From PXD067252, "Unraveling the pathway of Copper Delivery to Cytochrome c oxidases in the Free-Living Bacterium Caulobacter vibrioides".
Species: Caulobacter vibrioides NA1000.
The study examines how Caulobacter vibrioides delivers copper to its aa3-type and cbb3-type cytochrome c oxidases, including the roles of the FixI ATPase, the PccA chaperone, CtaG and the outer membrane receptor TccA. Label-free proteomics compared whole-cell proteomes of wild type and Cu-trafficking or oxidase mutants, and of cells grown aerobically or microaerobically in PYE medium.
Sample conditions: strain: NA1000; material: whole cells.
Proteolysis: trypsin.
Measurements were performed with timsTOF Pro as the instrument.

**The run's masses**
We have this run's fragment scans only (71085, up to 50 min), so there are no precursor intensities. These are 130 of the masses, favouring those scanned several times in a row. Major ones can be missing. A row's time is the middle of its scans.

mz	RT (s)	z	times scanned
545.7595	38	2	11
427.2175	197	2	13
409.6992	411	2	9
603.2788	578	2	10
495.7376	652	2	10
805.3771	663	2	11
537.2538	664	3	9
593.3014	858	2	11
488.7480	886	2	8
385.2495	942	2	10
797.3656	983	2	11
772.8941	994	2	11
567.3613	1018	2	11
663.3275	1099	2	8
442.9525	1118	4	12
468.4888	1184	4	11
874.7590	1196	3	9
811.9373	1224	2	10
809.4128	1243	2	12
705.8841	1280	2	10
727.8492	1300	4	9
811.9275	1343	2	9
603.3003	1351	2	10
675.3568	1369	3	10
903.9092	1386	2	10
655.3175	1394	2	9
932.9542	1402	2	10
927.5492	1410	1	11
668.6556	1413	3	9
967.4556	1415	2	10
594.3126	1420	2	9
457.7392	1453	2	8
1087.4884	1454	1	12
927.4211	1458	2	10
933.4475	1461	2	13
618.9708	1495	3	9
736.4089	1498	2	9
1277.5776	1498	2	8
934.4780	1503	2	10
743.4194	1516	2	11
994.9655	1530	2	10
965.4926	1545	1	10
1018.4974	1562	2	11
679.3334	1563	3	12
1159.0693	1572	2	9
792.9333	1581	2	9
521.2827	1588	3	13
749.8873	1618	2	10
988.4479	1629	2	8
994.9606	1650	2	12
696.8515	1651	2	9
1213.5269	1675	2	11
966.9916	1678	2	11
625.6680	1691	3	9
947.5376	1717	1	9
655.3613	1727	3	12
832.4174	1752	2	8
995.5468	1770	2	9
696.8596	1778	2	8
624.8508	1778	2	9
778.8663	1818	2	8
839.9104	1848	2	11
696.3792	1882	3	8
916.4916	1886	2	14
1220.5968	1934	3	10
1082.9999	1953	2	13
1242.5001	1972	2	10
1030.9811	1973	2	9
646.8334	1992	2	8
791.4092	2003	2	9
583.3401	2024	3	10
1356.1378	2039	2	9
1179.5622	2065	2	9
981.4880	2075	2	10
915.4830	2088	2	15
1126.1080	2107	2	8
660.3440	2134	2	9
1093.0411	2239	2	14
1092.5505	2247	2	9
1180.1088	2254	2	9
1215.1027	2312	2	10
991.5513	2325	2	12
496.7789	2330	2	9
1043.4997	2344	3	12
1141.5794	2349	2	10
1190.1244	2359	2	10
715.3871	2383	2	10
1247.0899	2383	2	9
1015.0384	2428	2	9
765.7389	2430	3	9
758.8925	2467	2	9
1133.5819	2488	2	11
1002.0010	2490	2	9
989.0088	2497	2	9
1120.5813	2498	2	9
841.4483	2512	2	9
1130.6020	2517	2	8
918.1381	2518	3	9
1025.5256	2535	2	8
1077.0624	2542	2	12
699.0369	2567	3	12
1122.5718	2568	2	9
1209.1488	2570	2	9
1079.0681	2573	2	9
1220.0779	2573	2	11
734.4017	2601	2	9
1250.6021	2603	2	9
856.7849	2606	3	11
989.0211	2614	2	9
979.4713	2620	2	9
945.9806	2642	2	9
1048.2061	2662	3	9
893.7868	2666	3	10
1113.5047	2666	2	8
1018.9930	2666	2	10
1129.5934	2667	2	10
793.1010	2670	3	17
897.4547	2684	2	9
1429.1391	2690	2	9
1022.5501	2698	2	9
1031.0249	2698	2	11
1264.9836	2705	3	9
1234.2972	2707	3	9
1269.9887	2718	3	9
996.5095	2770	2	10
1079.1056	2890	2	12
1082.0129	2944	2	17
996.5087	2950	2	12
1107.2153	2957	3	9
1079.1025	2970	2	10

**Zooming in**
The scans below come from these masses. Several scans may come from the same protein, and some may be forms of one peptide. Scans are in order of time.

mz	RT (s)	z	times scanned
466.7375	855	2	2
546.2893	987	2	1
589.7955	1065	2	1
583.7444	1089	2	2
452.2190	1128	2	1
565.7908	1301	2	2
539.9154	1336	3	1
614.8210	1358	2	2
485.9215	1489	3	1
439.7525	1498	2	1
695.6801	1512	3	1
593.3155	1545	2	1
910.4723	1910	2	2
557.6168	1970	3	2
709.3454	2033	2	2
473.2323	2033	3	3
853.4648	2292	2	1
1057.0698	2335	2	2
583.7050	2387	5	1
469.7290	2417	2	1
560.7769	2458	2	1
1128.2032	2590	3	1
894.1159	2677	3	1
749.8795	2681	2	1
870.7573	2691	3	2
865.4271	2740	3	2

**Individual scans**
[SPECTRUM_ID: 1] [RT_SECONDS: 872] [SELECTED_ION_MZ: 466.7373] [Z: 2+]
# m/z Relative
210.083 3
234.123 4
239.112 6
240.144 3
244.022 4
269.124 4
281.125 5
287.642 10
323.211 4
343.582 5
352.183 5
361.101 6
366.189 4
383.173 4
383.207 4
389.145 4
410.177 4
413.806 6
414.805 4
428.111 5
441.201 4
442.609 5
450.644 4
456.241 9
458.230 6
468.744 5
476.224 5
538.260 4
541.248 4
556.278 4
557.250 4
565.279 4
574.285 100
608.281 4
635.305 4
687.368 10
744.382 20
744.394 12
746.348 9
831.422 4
Peptide: TSGLPNSEK
Certainty: secure
Source protein: Phosphogluconate dehydratase (edd, A0A0H3CB86)
Assignments:
* 287.642 = y5 2+
* 456.241 = b5
* 458.230 = precursor-NH3 2+
* 556.278 = y5-H2O
* 557.250 = y5-NH3
* 574.285 = y5
* 687.368 = y6
* 744.394 = y7
* 831.422 = y8

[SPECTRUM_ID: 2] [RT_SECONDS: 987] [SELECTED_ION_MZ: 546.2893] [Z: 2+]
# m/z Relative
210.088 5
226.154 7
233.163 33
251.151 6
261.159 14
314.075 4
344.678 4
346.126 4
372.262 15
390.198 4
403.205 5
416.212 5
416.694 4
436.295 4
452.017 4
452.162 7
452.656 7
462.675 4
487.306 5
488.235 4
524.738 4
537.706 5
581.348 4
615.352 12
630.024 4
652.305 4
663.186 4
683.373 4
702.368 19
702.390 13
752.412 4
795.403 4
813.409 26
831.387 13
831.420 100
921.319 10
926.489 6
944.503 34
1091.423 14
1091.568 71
Peptide: FLESENPKK
Certainty: secure
Source protein: ATP-dependent Clp protease proteolytic subunit (clpP, B8GX16)
Assignments:
* 226.154 = internal PK
* 233.163 = a2
* 261.159 = b2
* 346.126 = internal ESE
* 372.262 = y3
* 390.198 = b3
* 416.212 = y7 2+
* 615.352 = y5
* 702.368 = y6
* 813.409 = y7-H2O
* 831.420 = y7
* 926.489 = y8-H2O
* 944.503 = y8
* 1091.568 = precursor

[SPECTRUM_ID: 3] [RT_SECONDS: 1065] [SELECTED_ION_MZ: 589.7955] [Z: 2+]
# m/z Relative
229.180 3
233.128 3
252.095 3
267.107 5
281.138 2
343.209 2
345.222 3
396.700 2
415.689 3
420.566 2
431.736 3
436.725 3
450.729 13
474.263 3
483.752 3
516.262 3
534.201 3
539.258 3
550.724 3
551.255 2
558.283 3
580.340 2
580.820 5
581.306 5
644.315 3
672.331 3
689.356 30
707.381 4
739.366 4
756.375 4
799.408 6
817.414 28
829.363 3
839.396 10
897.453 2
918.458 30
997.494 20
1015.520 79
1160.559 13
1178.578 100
Peptide: YPTQTNEVAR
Certainty: secure
Source protein: DUF2332 domain-containing protein (CCNA_03246, A0A0H3CCU0)
Assignments:
* 233.128 = a2
* 345.222 = y3
* 450.729 = y8-H2O 2+
* 474.263 = y4
* 672.331 = y6-NH3
* 689.356 = y6
* 799.408 = y7-H2O
* 817.414 = y7
* 918.458 = y8
* 997.494 = y9-H2O
* 1015.520 = y9
* 1178.578 = precursor

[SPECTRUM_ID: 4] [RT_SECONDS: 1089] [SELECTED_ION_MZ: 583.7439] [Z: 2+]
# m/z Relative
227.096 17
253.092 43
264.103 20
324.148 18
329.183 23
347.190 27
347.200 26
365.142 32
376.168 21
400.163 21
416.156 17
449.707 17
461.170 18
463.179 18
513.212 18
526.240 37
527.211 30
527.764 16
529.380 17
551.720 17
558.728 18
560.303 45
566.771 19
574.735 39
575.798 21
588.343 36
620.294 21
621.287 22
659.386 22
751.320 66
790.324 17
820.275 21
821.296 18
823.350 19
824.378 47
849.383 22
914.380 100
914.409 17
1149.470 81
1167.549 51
Peptide: DHFM(+15.99)SADEAK
Certainty: probable
Source protein: ATP-dependent Clp protease proteolytic subunit (clpP, B8GX16)
Assignments:
* 253.092 = b2
* 329.183 = y3-H2O
* 347.190 = y3
* 400.163 = b3
* 574.735 = precursor-H2O 2+
* 620.294 = y6
* 914.380 = y8

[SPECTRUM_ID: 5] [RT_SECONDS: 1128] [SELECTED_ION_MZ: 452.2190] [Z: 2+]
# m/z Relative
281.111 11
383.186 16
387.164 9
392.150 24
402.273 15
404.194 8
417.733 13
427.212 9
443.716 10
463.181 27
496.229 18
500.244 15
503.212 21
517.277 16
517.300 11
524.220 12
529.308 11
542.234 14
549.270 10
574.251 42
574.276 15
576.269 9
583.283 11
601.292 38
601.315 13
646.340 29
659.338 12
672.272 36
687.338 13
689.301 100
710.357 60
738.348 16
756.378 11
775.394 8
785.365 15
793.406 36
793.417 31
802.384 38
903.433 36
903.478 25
Peptide: TLDRDHF
Certainty: secure
Source protein: ATP-dependent Clp protease proteolytic subunit (clpP, B8GX16)
Assignments:
* 387.164 = internal DRD
* 500.244 = internal LDRD
* 524.220 = internal DRDH
* 574.276 = y4
* 583.283 = b5-H2O
* 601.292 = b5
* 672.272 = y5-NH3
* 689.301 = y5
* 710.357 = a6
* 738.348 = b6
* 785.365 = y6-NH3
* 802.384 = y6
* 903.433 = precursor

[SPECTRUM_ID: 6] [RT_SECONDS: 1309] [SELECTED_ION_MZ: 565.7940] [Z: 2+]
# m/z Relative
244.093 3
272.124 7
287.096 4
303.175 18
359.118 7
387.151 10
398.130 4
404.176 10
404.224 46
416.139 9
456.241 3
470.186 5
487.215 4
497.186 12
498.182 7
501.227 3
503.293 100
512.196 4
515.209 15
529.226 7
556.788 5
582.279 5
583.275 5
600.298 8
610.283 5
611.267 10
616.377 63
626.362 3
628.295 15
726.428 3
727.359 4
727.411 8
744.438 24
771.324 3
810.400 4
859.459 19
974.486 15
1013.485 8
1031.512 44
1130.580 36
Peptide: VGDDQIVTGAR
Certainty: secure
Source protein: TsaA-like domain-containing protein (CCNA_00119, A0A0H3C592)
Assignments:
* 244.093 = internal DQ
* 272.124 = b3
* 303.175 = y3
* 359.118 = internal DDQ
* 387.151 = b4
* 404.224 = y4
* 416.139 = internal GDDQ
* 456.241 = internal DQIV
* 487.215 = a5
* 498.182 = b5-NH3
* 503.293 = y5
* 515.209 = b5
* 556.788 = precursor-H2O 2+
* 600.298 = a6
* 610.283 = b6-H2O
* 611.267 = b6-NH3
* 616.377 = y6
* 628.295 = b6
* 726.428 = y7-H2O
* 727.359 = b7
* 727.411 = y7-NH3
* 744.438 = y7
* 810.400 = b8-H2O
* 859.459 = y8
* 974.486 = y9
* 1031.512 = y10
* 1130.580 = precursor

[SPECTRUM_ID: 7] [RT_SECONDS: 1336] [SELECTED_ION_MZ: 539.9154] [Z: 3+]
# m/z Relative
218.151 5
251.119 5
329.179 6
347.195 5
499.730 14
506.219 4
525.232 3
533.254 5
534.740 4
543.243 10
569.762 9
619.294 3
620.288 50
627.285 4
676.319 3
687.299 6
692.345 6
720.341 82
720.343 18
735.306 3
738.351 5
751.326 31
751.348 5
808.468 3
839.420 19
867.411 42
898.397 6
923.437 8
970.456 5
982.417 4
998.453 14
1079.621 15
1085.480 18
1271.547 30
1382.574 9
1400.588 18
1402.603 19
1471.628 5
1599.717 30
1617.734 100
Peptide: T(-18.01)LDRDHFMSADEAK
Certainty: uncertain
Could also be: TLD(-18.01)RDHFMSADEAK (outside chance); TLDRD(-18.01)HFMSADEAK (outside chance)
Positional isomers that this scan does not fully resolve.
Source protein: ATP-dependent Clp protease proteolytic subunit (clpP, B8GX16)
Assignments (best match):
* 218.151 = y2
* 329.179 = y3-H2O
* 347.195 = y3
* 499.730 = b8 2+
* 533.254 = y5
* 543.243 = b9 2+
* 569.762 = b10-H2O 2+
* 620.288 = y6
* 692.345 = a6
* 720.343 = b6
* 751.326 = y7
* 839.420 = a7
* 867.411 = b7
* 898.397 = y8
* 970.456 = a8
* 998.453 = b8
* 1085.480 = b9
* 1271.547 = b11
* 1382.574 = b12-H2O
* 1400.588 = b12
* 1471.628 = b13
* 1617.734 = precursor

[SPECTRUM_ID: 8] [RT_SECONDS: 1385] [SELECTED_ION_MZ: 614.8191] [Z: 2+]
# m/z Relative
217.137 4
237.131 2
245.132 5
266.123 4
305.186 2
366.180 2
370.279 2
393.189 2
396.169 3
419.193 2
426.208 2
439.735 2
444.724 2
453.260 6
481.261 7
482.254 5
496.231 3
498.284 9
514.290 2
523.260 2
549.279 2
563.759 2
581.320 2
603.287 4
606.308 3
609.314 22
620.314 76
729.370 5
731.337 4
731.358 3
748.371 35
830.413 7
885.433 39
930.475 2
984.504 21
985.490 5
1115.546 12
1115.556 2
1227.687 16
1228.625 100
Peptide: IMVHQPSGGFR
Certainty: secure
Source protein: ATP-dependent Clp protease proteolytic subunit (clpP, B8GX16)
Assignments:
* 217.137 = a2
* 245.132 = b2
* 266.123 = internal HQ
* 366.180 = y7-NH3 2+
* 453.260 = a4
* 481.261 = b4
* 496.231 = internal MVHQ
* 523.260 = y5
* 549.279 = y10-H2O 2+
* 581.320 = a5
* 603.287 = y6-NH3
* 606.308 = precursor-NH3 2+
* 609.314 = b5
* 620.314 = y6
* 731.337 = y7-NH3
* 748.371 = y7
* 885.433 = y8
* 984.504 = y9
* 1115.546 = y10
* 1228.625 = precursor

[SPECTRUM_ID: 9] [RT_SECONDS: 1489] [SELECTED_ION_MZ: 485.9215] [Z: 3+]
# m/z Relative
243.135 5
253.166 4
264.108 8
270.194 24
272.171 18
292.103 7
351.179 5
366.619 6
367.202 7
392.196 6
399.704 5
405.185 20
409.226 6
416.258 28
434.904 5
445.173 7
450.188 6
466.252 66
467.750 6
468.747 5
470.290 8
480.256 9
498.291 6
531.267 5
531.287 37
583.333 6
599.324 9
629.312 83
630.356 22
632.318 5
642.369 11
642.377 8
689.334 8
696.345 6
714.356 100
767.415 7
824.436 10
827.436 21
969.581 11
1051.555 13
Peptide: LRPMTDIYGHPR
Certainty: secure
Source protein: PemK-family protein (CCNA_03255, A0A0H3CBX1)
Assignments:
* 253.166 = b2-NH3
* 270.194 = b2
* 272.171 = y2
* 392.196 = y3-NH3
* 409.226 = y3
* 445.173 = internal PMTD
* 466.252 = y4
* 470.290 = a4
* 480.256 = precursor-NH3 3+
* 498.291 = b4
* 599.324 = b5
* 629.312 = y5
* 632.318 = b11-H2O 2+
* 696.345 = b6-H2O
* 714.356 = b6
* 827.436 = b7

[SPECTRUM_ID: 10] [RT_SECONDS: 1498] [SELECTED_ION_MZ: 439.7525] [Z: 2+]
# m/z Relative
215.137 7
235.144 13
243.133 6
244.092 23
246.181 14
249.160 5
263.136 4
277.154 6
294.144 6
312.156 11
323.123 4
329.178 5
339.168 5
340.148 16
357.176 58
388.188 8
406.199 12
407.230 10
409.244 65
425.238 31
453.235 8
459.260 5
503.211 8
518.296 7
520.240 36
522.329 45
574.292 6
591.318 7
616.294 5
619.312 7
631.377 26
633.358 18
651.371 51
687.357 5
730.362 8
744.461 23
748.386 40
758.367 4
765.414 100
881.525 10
Peptide: LNEIYVK
Certainty: secure
Source protein: ATP-dependent Clp protease proteolytic subunit (clpP, B8GX16)
Assignments:
* 215.137 = internal EI-CO
* 235.144 = internal YV-CO
* 243.133 = internal EI
* 244.092 = internal NE
* 246.181 = y2
* 249.160 = internal IY-CO
* 263.136 = internal YV
* 277.154 = internal IY
* 329.178 = a3
* 339.168 = b3-H2O
* 340.148 = b3-NH3
* 357.176 = b3
* 388.188 = internal EIY-H2O
* 406.199 = internal EIY
* 409.244 = y3
* 453.235 = b4-NH3
* 520.240 = internal NEIY
* 522.329 = y4
* 616.294 = b5-NH3
* 633.358 = y5-H2O
* 651.371 = y5
* 748.386 = y6-NH3
* 765.414 = y6

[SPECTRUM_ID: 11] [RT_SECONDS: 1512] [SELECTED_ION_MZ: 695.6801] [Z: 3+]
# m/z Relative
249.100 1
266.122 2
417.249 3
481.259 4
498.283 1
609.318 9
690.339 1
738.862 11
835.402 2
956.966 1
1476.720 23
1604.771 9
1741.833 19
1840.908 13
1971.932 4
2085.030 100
Against scan 8, the neutral mass is about 856.39 Da heavier. Shared peaks include scan 8's b4 and b5. Moved by the same mass: scan 8's y6 to 1476.720 (y14 here), y7 to 1604.771 (y15 here), y8 to 1741.833 (y16 here), y9 to 1840.908 (y17 here), y10 to 1971.932 (y18 here).
Peptide: IMVHQPSGGFRGQASDIER
Certainty: probable
Source protein: ATP-dependent Clp protease proteolytic subunit (clpP, B8GX16)
Assignments:
* 266.122 = internal HQ
* 417.249 = y3
* 481.259 = b4
* 609.318 = b5
* 690.339 = y6
* 738.862 = y14 2+
* 1476.720 = y14
* 1604.771 = y15
* 1741.833 = y16
* 1840.908 = y17
* 1971.932 = y18
* 2085.030 = precursor

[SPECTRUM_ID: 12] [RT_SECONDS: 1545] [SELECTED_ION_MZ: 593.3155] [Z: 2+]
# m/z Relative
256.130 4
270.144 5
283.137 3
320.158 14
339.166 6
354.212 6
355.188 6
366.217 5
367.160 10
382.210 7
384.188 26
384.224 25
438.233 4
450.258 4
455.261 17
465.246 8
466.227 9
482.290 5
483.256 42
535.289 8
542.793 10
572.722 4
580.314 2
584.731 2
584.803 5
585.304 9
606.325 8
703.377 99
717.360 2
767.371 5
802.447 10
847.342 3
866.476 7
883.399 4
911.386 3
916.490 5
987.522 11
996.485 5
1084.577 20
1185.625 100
Peptide: TPANVPASKPGF
Certainty: secure
Source protein: Phosphogluconate dehydratase (edd, A0A0H3CB86)
Assignments:
* 256.130 = internal PAS
* 270.144 = b3
* 320.158 = y3
* 367.160 = b4-NH3
* 382.210 = internal PANV
* 384.188 = b4
* 384.224 = internal PASK
* 455.261 = a5
* 465.246 = b5-H2O
* 466.227 = b5-NH3
* 483.256 = b5
* 535.289 = y5
* 542.793 = y11 2+
* 580.314 = b6
* 584.803 = precursor-NH3 2+
* 606.325 = y6
* 703.377 = y7
* 802.447 = y8
* 866.476 = b9
* 916.490 = y9
* 987.522 = y10
* 1084.577 = y11
* 1185.625 = precursor

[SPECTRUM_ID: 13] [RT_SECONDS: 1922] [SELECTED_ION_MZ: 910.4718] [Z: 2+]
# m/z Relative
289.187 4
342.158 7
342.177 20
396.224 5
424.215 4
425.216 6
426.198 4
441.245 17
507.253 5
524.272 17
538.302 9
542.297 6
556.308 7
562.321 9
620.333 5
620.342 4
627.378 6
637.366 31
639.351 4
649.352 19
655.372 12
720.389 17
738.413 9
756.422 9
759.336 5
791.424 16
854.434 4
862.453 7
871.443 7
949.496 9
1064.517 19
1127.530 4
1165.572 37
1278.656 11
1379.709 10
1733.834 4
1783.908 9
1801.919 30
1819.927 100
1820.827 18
Peptide: unidentified

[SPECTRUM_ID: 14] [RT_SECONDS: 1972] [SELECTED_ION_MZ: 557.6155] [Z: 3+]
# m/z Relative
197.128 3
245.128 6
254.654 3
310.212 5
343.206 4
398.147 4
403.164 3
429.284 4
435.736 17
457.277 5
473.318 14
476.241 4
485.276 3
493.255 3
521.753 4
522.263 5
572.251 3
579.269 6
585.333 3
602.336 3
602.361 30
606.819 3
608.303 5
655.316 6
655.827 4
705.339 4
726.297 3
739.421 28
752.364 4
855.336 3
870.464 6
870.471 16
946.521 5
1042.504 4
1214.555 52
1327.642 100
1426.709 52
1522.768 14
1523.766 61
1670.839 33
Peptide: FPVLGDGDMHEIGKR
Certainty: secure
Source protein: PemK-family protein (CCNA_03255, A0A0H3CBX1)
Assignments:
* 197.128 = internal PV
* 245.128 = b2
* 310.212 = internal PVL
* 343.206 = y3-NH3
* 398.147 = internal MHE
* 429.284 = a4
* 435.736 = y7 2+
* 457.277 = b4
* 473.318 = y4
* 476.241 = y13 3+
* 493.255 = y8 2+
* 521.753 = y9 2+
* 579.269 = y10 2+
* 585.333 = y5-NH3
* 602.361 = y5
* 655.316 = y12-H2O 2+
* 705.339 = y13-NH3 2+
* 739.421 = y6
* 870.464 = y7
* 1042.504 = y9
* 1214.555 = y11
* 1327.642 = y12
* 1426.709 = y13
* 1523.766 = y14
* 1670.839 = precursor

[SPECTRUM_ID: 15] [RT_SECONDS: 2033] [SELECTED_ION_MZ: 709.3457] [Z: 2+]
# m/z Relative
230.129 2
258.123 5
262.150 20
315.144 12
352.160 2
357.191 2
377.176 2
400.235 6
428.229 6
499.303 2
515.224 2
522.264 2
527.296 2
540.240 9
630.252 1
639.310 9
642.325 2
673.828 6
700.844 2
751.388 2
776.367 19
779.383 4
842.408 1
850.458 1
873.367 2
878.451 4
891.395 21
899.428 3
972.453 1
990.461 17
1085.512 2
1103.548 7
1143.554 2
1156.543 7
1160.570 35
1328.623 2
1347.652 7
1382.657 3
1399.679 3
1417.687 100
Peptide: AWGLVDHVYDSR
Certainty: secure
Source protein: ATP-dependent Clp protease proteolytic subunit (clpP, B8GX16)
Assignments:
* 230.129 = a2
* 258.123 = b2
* 262.150 = y2
* 315.144 = b3
* 352.160 = internal VDH
* 357.191 = internal WGL
* 377.176 = y3
* 400.235 = a4
* 428.229 = b4
* 499.303 = a5
* 515.224 = internal DHVY
* 527.296 = b5
* 540.240 = y4
* 639.310 = y5
* 642.325 = b6
* 673.828 = y11 2+
* 751.388 = a7
* 776.367 = y6
* 779.383 = b7
* 850.458 = a8
* 878.451 = b8
* 891.395 = y7
* 972.453 = y8-H2O
* 990.461 = y8
* 1103.548 = y9
* 1156.543 = b10
* 1160.570 = y10
* 1417.687 = precursor

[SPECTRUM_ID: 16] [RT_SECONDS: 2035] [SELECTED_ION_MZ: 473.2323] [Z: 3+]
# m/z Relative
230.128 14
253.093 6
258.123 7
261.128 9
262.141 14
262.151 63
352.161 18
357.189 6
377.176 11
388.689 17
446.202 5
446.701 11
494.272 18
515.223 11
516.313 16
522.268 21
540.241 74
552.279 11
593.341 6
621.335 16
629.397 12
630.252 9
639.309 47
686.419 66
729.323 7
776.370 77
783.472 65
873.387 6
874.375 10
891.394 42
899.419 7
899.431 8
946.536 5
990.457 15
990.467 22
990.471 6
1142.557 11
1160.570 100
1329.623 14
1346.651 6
The same neutral mass as scan 15, in a different charge state and at about the same time. The peaks in common include scan 15's y2, y3, y4, y5, y6, y7, y8 and y10.
Peptide: AWGLVDHVYDSR
Certainty: secure
Source protein: ATP-dependent Clp protease proteolytic subunit (clpP, B8GX16)
Assignments:
* 230.128 = a2
* 253.093 = internal DH
* 258.123 = b2
* 262.151 = y2
* 352.161 = internal VDH
* 377.176 = y3
* 388.689 = y6 2+
* 446.202 = y7 2+
* 515.223 = internal DHVY
* 540.241 = y4
* 552.279 = y9 2+
* 639.309 = y5
* 776.370 = y6
* 873.387 = y7-H2O
* 874.375 = y7-NH3
* 891.394 = y7
* 990.467 = y8
* 1142.557 = y10-H2O
* 1160.570 = y10
* 1329.623 = y11-NH3
* 1346.651 = y11
Probable second peptide in the scan: YPGLEVIR (2+), giving y4 516.313, y5 629.397, y6 686.419, y7 783.472

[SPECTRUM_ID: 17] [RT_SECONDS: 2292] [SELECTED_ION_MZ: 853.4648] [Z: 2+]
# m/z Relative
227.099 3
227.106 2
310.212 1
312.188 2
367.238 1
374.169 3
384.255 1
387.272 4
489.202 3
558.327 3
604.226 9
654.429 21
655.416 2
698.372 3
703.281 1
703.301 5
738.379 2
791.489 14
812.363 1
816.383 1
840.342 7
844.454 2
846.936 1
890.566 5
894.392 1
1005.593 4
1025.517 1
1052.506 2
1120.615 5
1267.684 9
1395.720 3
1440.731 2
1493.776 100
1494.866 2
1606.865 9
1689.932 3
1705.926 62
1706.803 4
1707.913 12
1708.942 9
Peptide: VLPEFDDVHPAVVIR
Certainty: secure
Source protein: PemK-family protein (CCNA_03255, A0A0H3CBX1)
Assignments:
* 310.212 = b3
* 374.169 = internal PEF
* 387.272 = y3
* 489.202 = internal PEFD
* 604.226 = internal PEFDD
* 654.429 = y6
* 738.379 = y13-H2O 2+
* 791.489 = y7
* 816.383 = b7
* 844.454 = precursor-H2O 2+
* 890.566 = y8
* 1005.593 = y9
* 1052.506 = b9
* 1120.615 = y10
* 1267.684 = y11
* 1493.776 = y13
* 1606.865 = y14
* 1705.926 = precursor

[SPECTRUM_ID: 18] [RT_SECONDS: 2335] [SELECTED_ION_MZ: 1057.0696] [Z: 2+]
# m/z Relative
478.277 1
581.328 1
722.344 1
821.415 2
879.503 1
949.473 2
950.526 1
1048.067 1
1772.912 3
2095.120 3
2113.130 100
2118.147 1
Peptide: AGLVHEDVQTIAGAGLSLYAK
Certainty: probable
Source protein: Phosphogluconate dehydratase (edd, A0A0H3CB86)
Assignments:
* 478.277 = b5
* 581.328 = y5
* 722.344 = b7
* 821.415 = b8
* 879.503 = y9
* 949.473 = b9
* 950.526 = y10
* 1048.067 = precursor-H2O 2+
* 1772.912 = y17
* 2113.130 = precursor

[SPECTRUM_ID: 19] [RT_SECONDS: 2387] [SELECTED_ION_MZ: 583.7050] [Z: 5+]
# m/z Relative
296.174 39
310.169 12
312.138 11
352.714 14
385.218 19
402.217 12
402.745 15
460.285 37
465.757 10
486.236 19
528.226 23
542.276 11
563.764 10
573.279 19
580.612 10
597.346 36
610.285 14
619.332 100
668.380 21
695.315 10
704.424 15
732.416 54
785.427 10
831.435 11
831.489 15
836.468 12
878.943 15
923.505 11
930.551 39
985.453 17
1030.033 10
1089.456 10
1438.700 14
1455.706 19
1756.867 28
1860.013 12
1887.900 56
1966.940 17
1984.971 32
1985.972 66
Peptide: LDRPHLVVPMTTVDHTGDVYAHALTR
Certainty: secure
Source protein: PemK-family protein (CCNA_03255, A0A0H3CBX1)
Assignments:
* 310.169 = b5 2+
* 385.218 = b3
* 460.285 = y4
* 465.757 = y8 2+
* 597.346 = y5
* 619.332 = b5
* 668.380 = y6
* 704.424 = a6
* 732.416 = b6
* 831.435 = y7
* 831.489 = b7
* 878.943 = y16 2+
* 930.551 = b8
* 1455.706 = y13
* 1756.867 = y16
* 1887.900 = y17
* 1966.940 = y18-H2O
* 1984.971 = b18
* 1985.972 = b18 isotope

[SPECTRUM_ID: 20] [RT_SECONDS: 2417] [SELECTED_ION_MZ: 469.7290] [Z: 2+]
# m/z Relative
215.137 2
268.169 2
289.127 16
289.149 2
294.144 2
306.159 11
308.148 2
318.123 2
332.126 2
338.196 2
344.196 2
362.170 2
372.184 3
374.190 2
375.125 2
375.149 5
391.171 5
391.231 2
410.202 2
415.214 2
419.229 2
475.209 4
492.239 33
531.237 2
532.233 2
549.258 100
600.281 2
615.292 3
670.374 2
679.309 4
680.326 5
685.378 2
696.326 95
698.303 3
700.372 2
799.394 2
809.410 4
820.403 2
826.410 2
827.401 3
Peptide: ELFGWMR
Certainty: secure
Source protein: Phosphogluconate dehydratase (edd, A0A0H3CB86)
Assignments:
* 215.137 = a2
* 306.159 = y2
* 318.123 = internal WM
* 375.149 = internal GWM
* 475.209 = y3-NH3
* 492.239 = y3
* 532.233 = y4-NH3
* 549.258 = y4
* 615.292 = b5-H2O
* 696.326 = y5
* 809.410 = y6

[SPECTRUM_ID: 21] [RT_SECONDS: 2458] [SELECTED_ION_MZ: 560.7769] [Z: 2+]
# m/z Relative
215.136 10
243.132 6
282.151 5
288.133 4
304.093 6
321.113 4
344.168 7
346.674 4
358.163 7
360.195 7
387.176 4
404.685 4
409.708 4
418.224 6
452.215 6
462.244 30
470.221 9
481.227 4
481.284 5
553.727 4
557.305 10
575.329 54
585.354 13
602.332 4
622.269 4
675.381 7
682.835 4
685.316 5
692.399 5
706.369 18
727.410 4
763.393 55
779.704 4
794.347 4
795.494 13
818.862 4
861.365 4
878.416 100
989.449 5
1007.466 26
Peptide: LEDGMLTWR
Certainty: secure
Source protein: Phosphogluconate dehydratase (edd, A0A0H3CB86)
Assignments:
* 215.136 = a2
* 243.132 = b2
* 288.133 = internal TW
* 344.168 = y2-NH3
* 358.163 = b3
* 462.244 = y3
* 575.329 = y4
* 706.369 = y5
* 763.393 = y6
* 878.416 = y7
* 989.449 = y8-H2O
* 1007.466 = y8

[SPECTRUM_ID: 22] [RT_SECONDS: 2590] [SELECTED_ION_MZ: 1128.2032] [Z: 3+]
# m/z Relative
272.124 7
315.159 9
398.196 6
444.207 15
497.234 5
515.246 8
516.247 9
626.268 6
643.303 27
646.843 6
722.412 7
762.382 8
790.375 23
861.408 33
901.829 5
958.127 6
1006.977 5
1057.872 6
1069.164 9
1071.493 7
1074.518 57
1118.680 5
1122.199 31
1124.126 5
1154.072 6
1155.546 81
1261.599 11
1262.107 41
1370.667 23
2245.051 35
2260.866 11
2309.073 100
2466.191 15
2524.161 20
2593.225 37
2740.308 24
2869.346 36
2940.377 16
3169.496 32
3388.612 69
Peptide: DVGATAQFAGGVPAMC(+57.02)DGVTQGRPGMELSLFSR
Certainty: probable
Source protein: Phosphogluconate dehydratase (edd, A0A0H3CB86)
Assignments:
* 272.124 = b3
* 444.207 = b5
* 497.234 = b6-H2O
* 515.246 = b6
* 643.303 = b7
* 646.843 = y11 2+
* 722.412 = y6
* 790.375 = b8
* 861.408 = b9
* 1074.518 = b12
* 1122.199 = precursor-H2O 3+
* 1261.599 = y24 2+
* 2309.073 = y21
* 2593.225 = y25
* 2740.308 = y26

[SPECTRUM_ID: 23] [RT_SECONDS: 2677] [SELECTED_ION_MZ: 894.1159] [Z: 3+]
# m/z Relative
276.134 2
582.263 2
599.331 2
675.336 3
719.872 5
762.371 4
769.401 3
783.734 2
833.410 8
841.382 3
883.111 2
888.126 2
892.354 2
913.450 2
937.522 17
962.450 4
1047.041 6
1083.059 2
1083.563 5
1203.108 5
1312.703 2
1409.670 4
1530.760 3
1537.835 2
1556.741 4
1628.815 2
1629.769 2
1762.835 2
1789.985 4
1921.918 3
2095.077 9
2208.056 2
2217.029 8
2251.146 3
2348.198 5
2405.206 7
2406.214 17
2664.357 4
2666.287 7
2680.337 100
Peptide: FQGPSAN(+0.98)GMPELHNLSPSISVLLDR
Certainty: favoured
Source protein: Phosphogluconate dehydratase (edd, A0A0H3CB86), if the peptide is right
Assignments:
* 276.134 = b2
* 841.382 = b16 2+
* 888.126 = precursor-H2O 3+
* 1047.041 = y19 2+
* 1203.108 = y23 2+
* 1789.985 = y16
* 2251.146 = y21
* 2348.198 = y22
* 2405.206 = y23
* 2406.214 = y23 isotope
* 2680.337 = precursor

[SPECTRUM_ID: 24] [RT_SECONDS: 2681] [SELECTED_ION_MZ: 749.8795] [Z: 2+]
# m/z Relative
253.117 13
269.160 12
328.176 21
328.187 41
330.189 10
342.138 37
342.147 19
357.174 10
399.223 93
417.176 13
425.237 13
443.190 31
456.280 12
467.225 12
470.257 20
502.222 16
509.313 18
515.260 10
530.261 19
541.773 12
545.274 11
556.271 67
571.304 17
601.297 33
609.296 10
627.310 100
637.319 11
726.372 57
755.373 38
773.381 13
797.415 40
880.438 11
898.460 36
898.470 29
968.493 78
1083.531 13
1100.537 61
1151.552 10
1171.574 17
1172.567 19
Peptide: DVIAMATAVALTHDA
Certainty: secure
Source protein: Phosphogluconate dehydratase (edd, A0A0H3CB86)
Assignments:
* 328.187 = b3
* 342.138 = y3
* 399.223 = b4
* 443.190 = y4
* 467.225 = internal LTHD
* 530.261 = b5
* 541.773 = y11-H2O 2+
* 556.271 = y5
* 601.297 = b6
* 609.296 = y6-H2O
* 627.310 = y6
* 726.372 = y7
* 755.373 = b8-H2O
* 773.381 = b8
* 797.415 = y8
* 880.438 = y9-H2O
* 898.460 = y9
* 1100.537 = y11
* 1171.574 = y12
* 1172.567 = y12 isotope

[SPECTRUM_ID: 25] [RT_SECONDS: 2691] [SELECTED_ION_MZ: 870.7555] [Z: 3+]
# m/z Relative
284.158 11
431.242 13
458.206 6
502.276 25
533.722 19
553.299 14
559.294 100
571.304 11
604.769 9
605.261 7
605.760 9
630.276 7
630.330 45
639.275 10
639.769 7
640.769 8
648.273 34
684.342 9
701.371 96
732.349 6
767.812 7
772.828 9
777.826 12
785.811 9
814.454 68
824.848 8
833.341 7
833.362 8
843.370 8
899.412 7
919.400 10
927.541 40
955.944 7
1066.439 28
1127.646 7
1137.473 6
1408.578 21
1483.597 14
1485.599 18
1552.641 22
Peptide: SPVSTVC(+57.02)MGM(+15.99)AASMGSLLLAAGAAGQR
Certainty: probable
Could also be: SPVSTVC(+57.02)M(+15.99)GMAASMGSLLLAAGAAGQR (outside chance)
Positional isomers that this scan does not fully resolve.
Source protein: ATP-dependent Clp protease proteolytic subunit (clpP, B8GX16)
Assignments (best match):
* 284.158 = b3
* 431.242 = y4
* 502.276 = y5
* 553.299 = b6-H2O
* 559.294 = y6
* 571.304 = b6
* 630.330 = y7
* 684.342 = y8-NH3
* 701.371 = y8
* 814.454 = y9
* 919.400 = b9
* 927.541 = y10
* 1066.439 = b10
* 1127.646 = y12
* 1137.473 = b11
* 1408.578 = b14-H2O
* 1483.597 = b15
* 1552.641 = b16-H2O

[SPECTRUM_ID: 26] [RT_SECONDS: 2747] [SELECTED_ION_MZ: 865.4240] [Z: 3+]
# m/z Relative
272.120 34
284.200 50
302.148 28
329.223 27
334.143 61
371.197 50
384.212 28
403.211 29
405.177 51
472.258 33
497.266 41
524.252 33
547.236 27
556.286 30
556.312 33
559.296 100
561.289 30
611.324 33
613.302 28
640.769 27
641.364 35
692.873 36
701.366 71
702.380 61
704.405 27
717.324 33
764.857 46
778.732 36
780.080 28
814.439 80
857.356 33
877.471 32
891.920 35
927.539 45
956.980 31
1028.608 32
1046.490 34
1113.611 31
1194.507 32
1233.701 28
Against scan 25, this peptide measures about 15.99 Da lighter. The peaks in common include that scan's y6, y8, y9 and y10.
Peptide: SPVSTVC(+57.02)MGMAASMGSLLLAAGAAGQR
Certainty: uncertain
Source protein: ATP-dependent Clp protease proteolytic subunit (clpP, B8GX16), if the peptide is right
Assignments:
* 371.197 = b4
* 559.296 = y6
* 613.302 = y7-NH3
* 692.873 = y15-H2O 2+
* 701.366 = y8
* 814.439 = y9
* 927.539 = y10

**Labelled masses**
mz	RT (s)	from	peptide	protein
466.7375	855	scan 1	TSGLPNSEK	edd
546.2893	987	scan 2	FLESENPKK	clpP
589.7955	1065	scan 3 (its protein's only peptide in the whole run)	YPTQTNEVAR	DUF2332 domain-containing protein (A0A0H3CCU0) (rests on one peptide)
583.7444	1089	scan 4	DHFM(+15.99)SADEAK	clpP
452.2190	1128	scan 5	TLDRDHF	clpP
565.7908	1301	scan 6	VGDDQIVTGAR	TsaA-like domain-containing protein (A0A0H3C592)
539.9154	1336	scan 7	T(-18.01)LDRDHFMSADEAK (site uncertain)	clpP
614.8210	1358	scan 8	IMVHQPSGGFR	clpP
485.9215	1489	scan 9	LRPMTDIYGHPR	PemK-family protein (A0A0H3CBX1)
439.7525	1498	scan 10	LNEIYVK	clpP
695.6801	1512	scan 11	IMVHQPSGGFRGQASDIER	clpP
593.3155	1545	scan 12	TPANVPASKPGF	edd
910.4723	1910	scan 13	not assigned	-
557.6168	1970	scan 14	FPVLGDGDMHEIGKR	PemK-family protein (A0A0H3CBX1)
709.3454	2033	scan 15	AWGLVDHVYDSR	clpP
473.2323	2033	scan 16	AWGLVDHVYDSR	clpP
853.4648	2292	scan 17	VLPEFDDVHPAVVIR	PemK-family protein (A0A0H3CBX1)
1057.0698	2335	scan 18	AGLVHEDVQTIAGAGLSLYAK	edd
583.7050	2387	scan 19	LDRPHLVVPMTTVDHTGDVYAHALTR	PemK-family protein (A0A0H3CBX1)
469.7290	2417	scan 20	ELFGWMR	edd
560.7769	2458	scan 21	LEDGMLTWR	edd
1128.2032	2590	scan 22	DVGATAQFAGGVPAMC(+57.02)DGVTQGRPGMELSLFSR	edd
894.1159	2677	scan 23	FQGPSAN(+0.98)GMPELHNLSPSISVLLDR (uncertain)	edd, if the peptide is right
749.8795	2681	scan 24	DVIAMATAVALTHDA	edd
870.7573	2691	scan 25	SPVSTVC(+57.02)MGM(+15.99)AASMGSLLLAAGAAGQR (site uncertain)	clpP
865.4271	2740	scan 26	SPVSTVC(+57.02)MGMAASMGSLLLAAGAAGQR (uncertain)	clpP, if the peptide is right

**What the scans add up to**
- Scans 1, 12, 18, 20, 21, 22 and 24: 7 peptides of Phosphogluconate dehydratase (edd, A0A0H3CB86). These scans cover residues 99-146, 184-192, 365-385, 389-397, 568-579 and 582-588 of its 602 residues. Scan 23 may belong here too.
- Scans 2, 4, 5, 7, 8, 10, 11, 15, 16 and 25: 9 peptides of ATP-dependent Clp protease proteolytic subunit (clpP, B8GX16). These scans cover residues 58-66, 94-120, 128-146, 158-164 and 176-201 of its 209 residues. Scan 26 may belong here too.
- Scans 9, 14, 17 and 19: 4 peptides of PemK-family protein (CCNA_03255, A0A0H3CBX1). These scans cover residues 28-42, 47-72 and 98-124 of its 148 residues.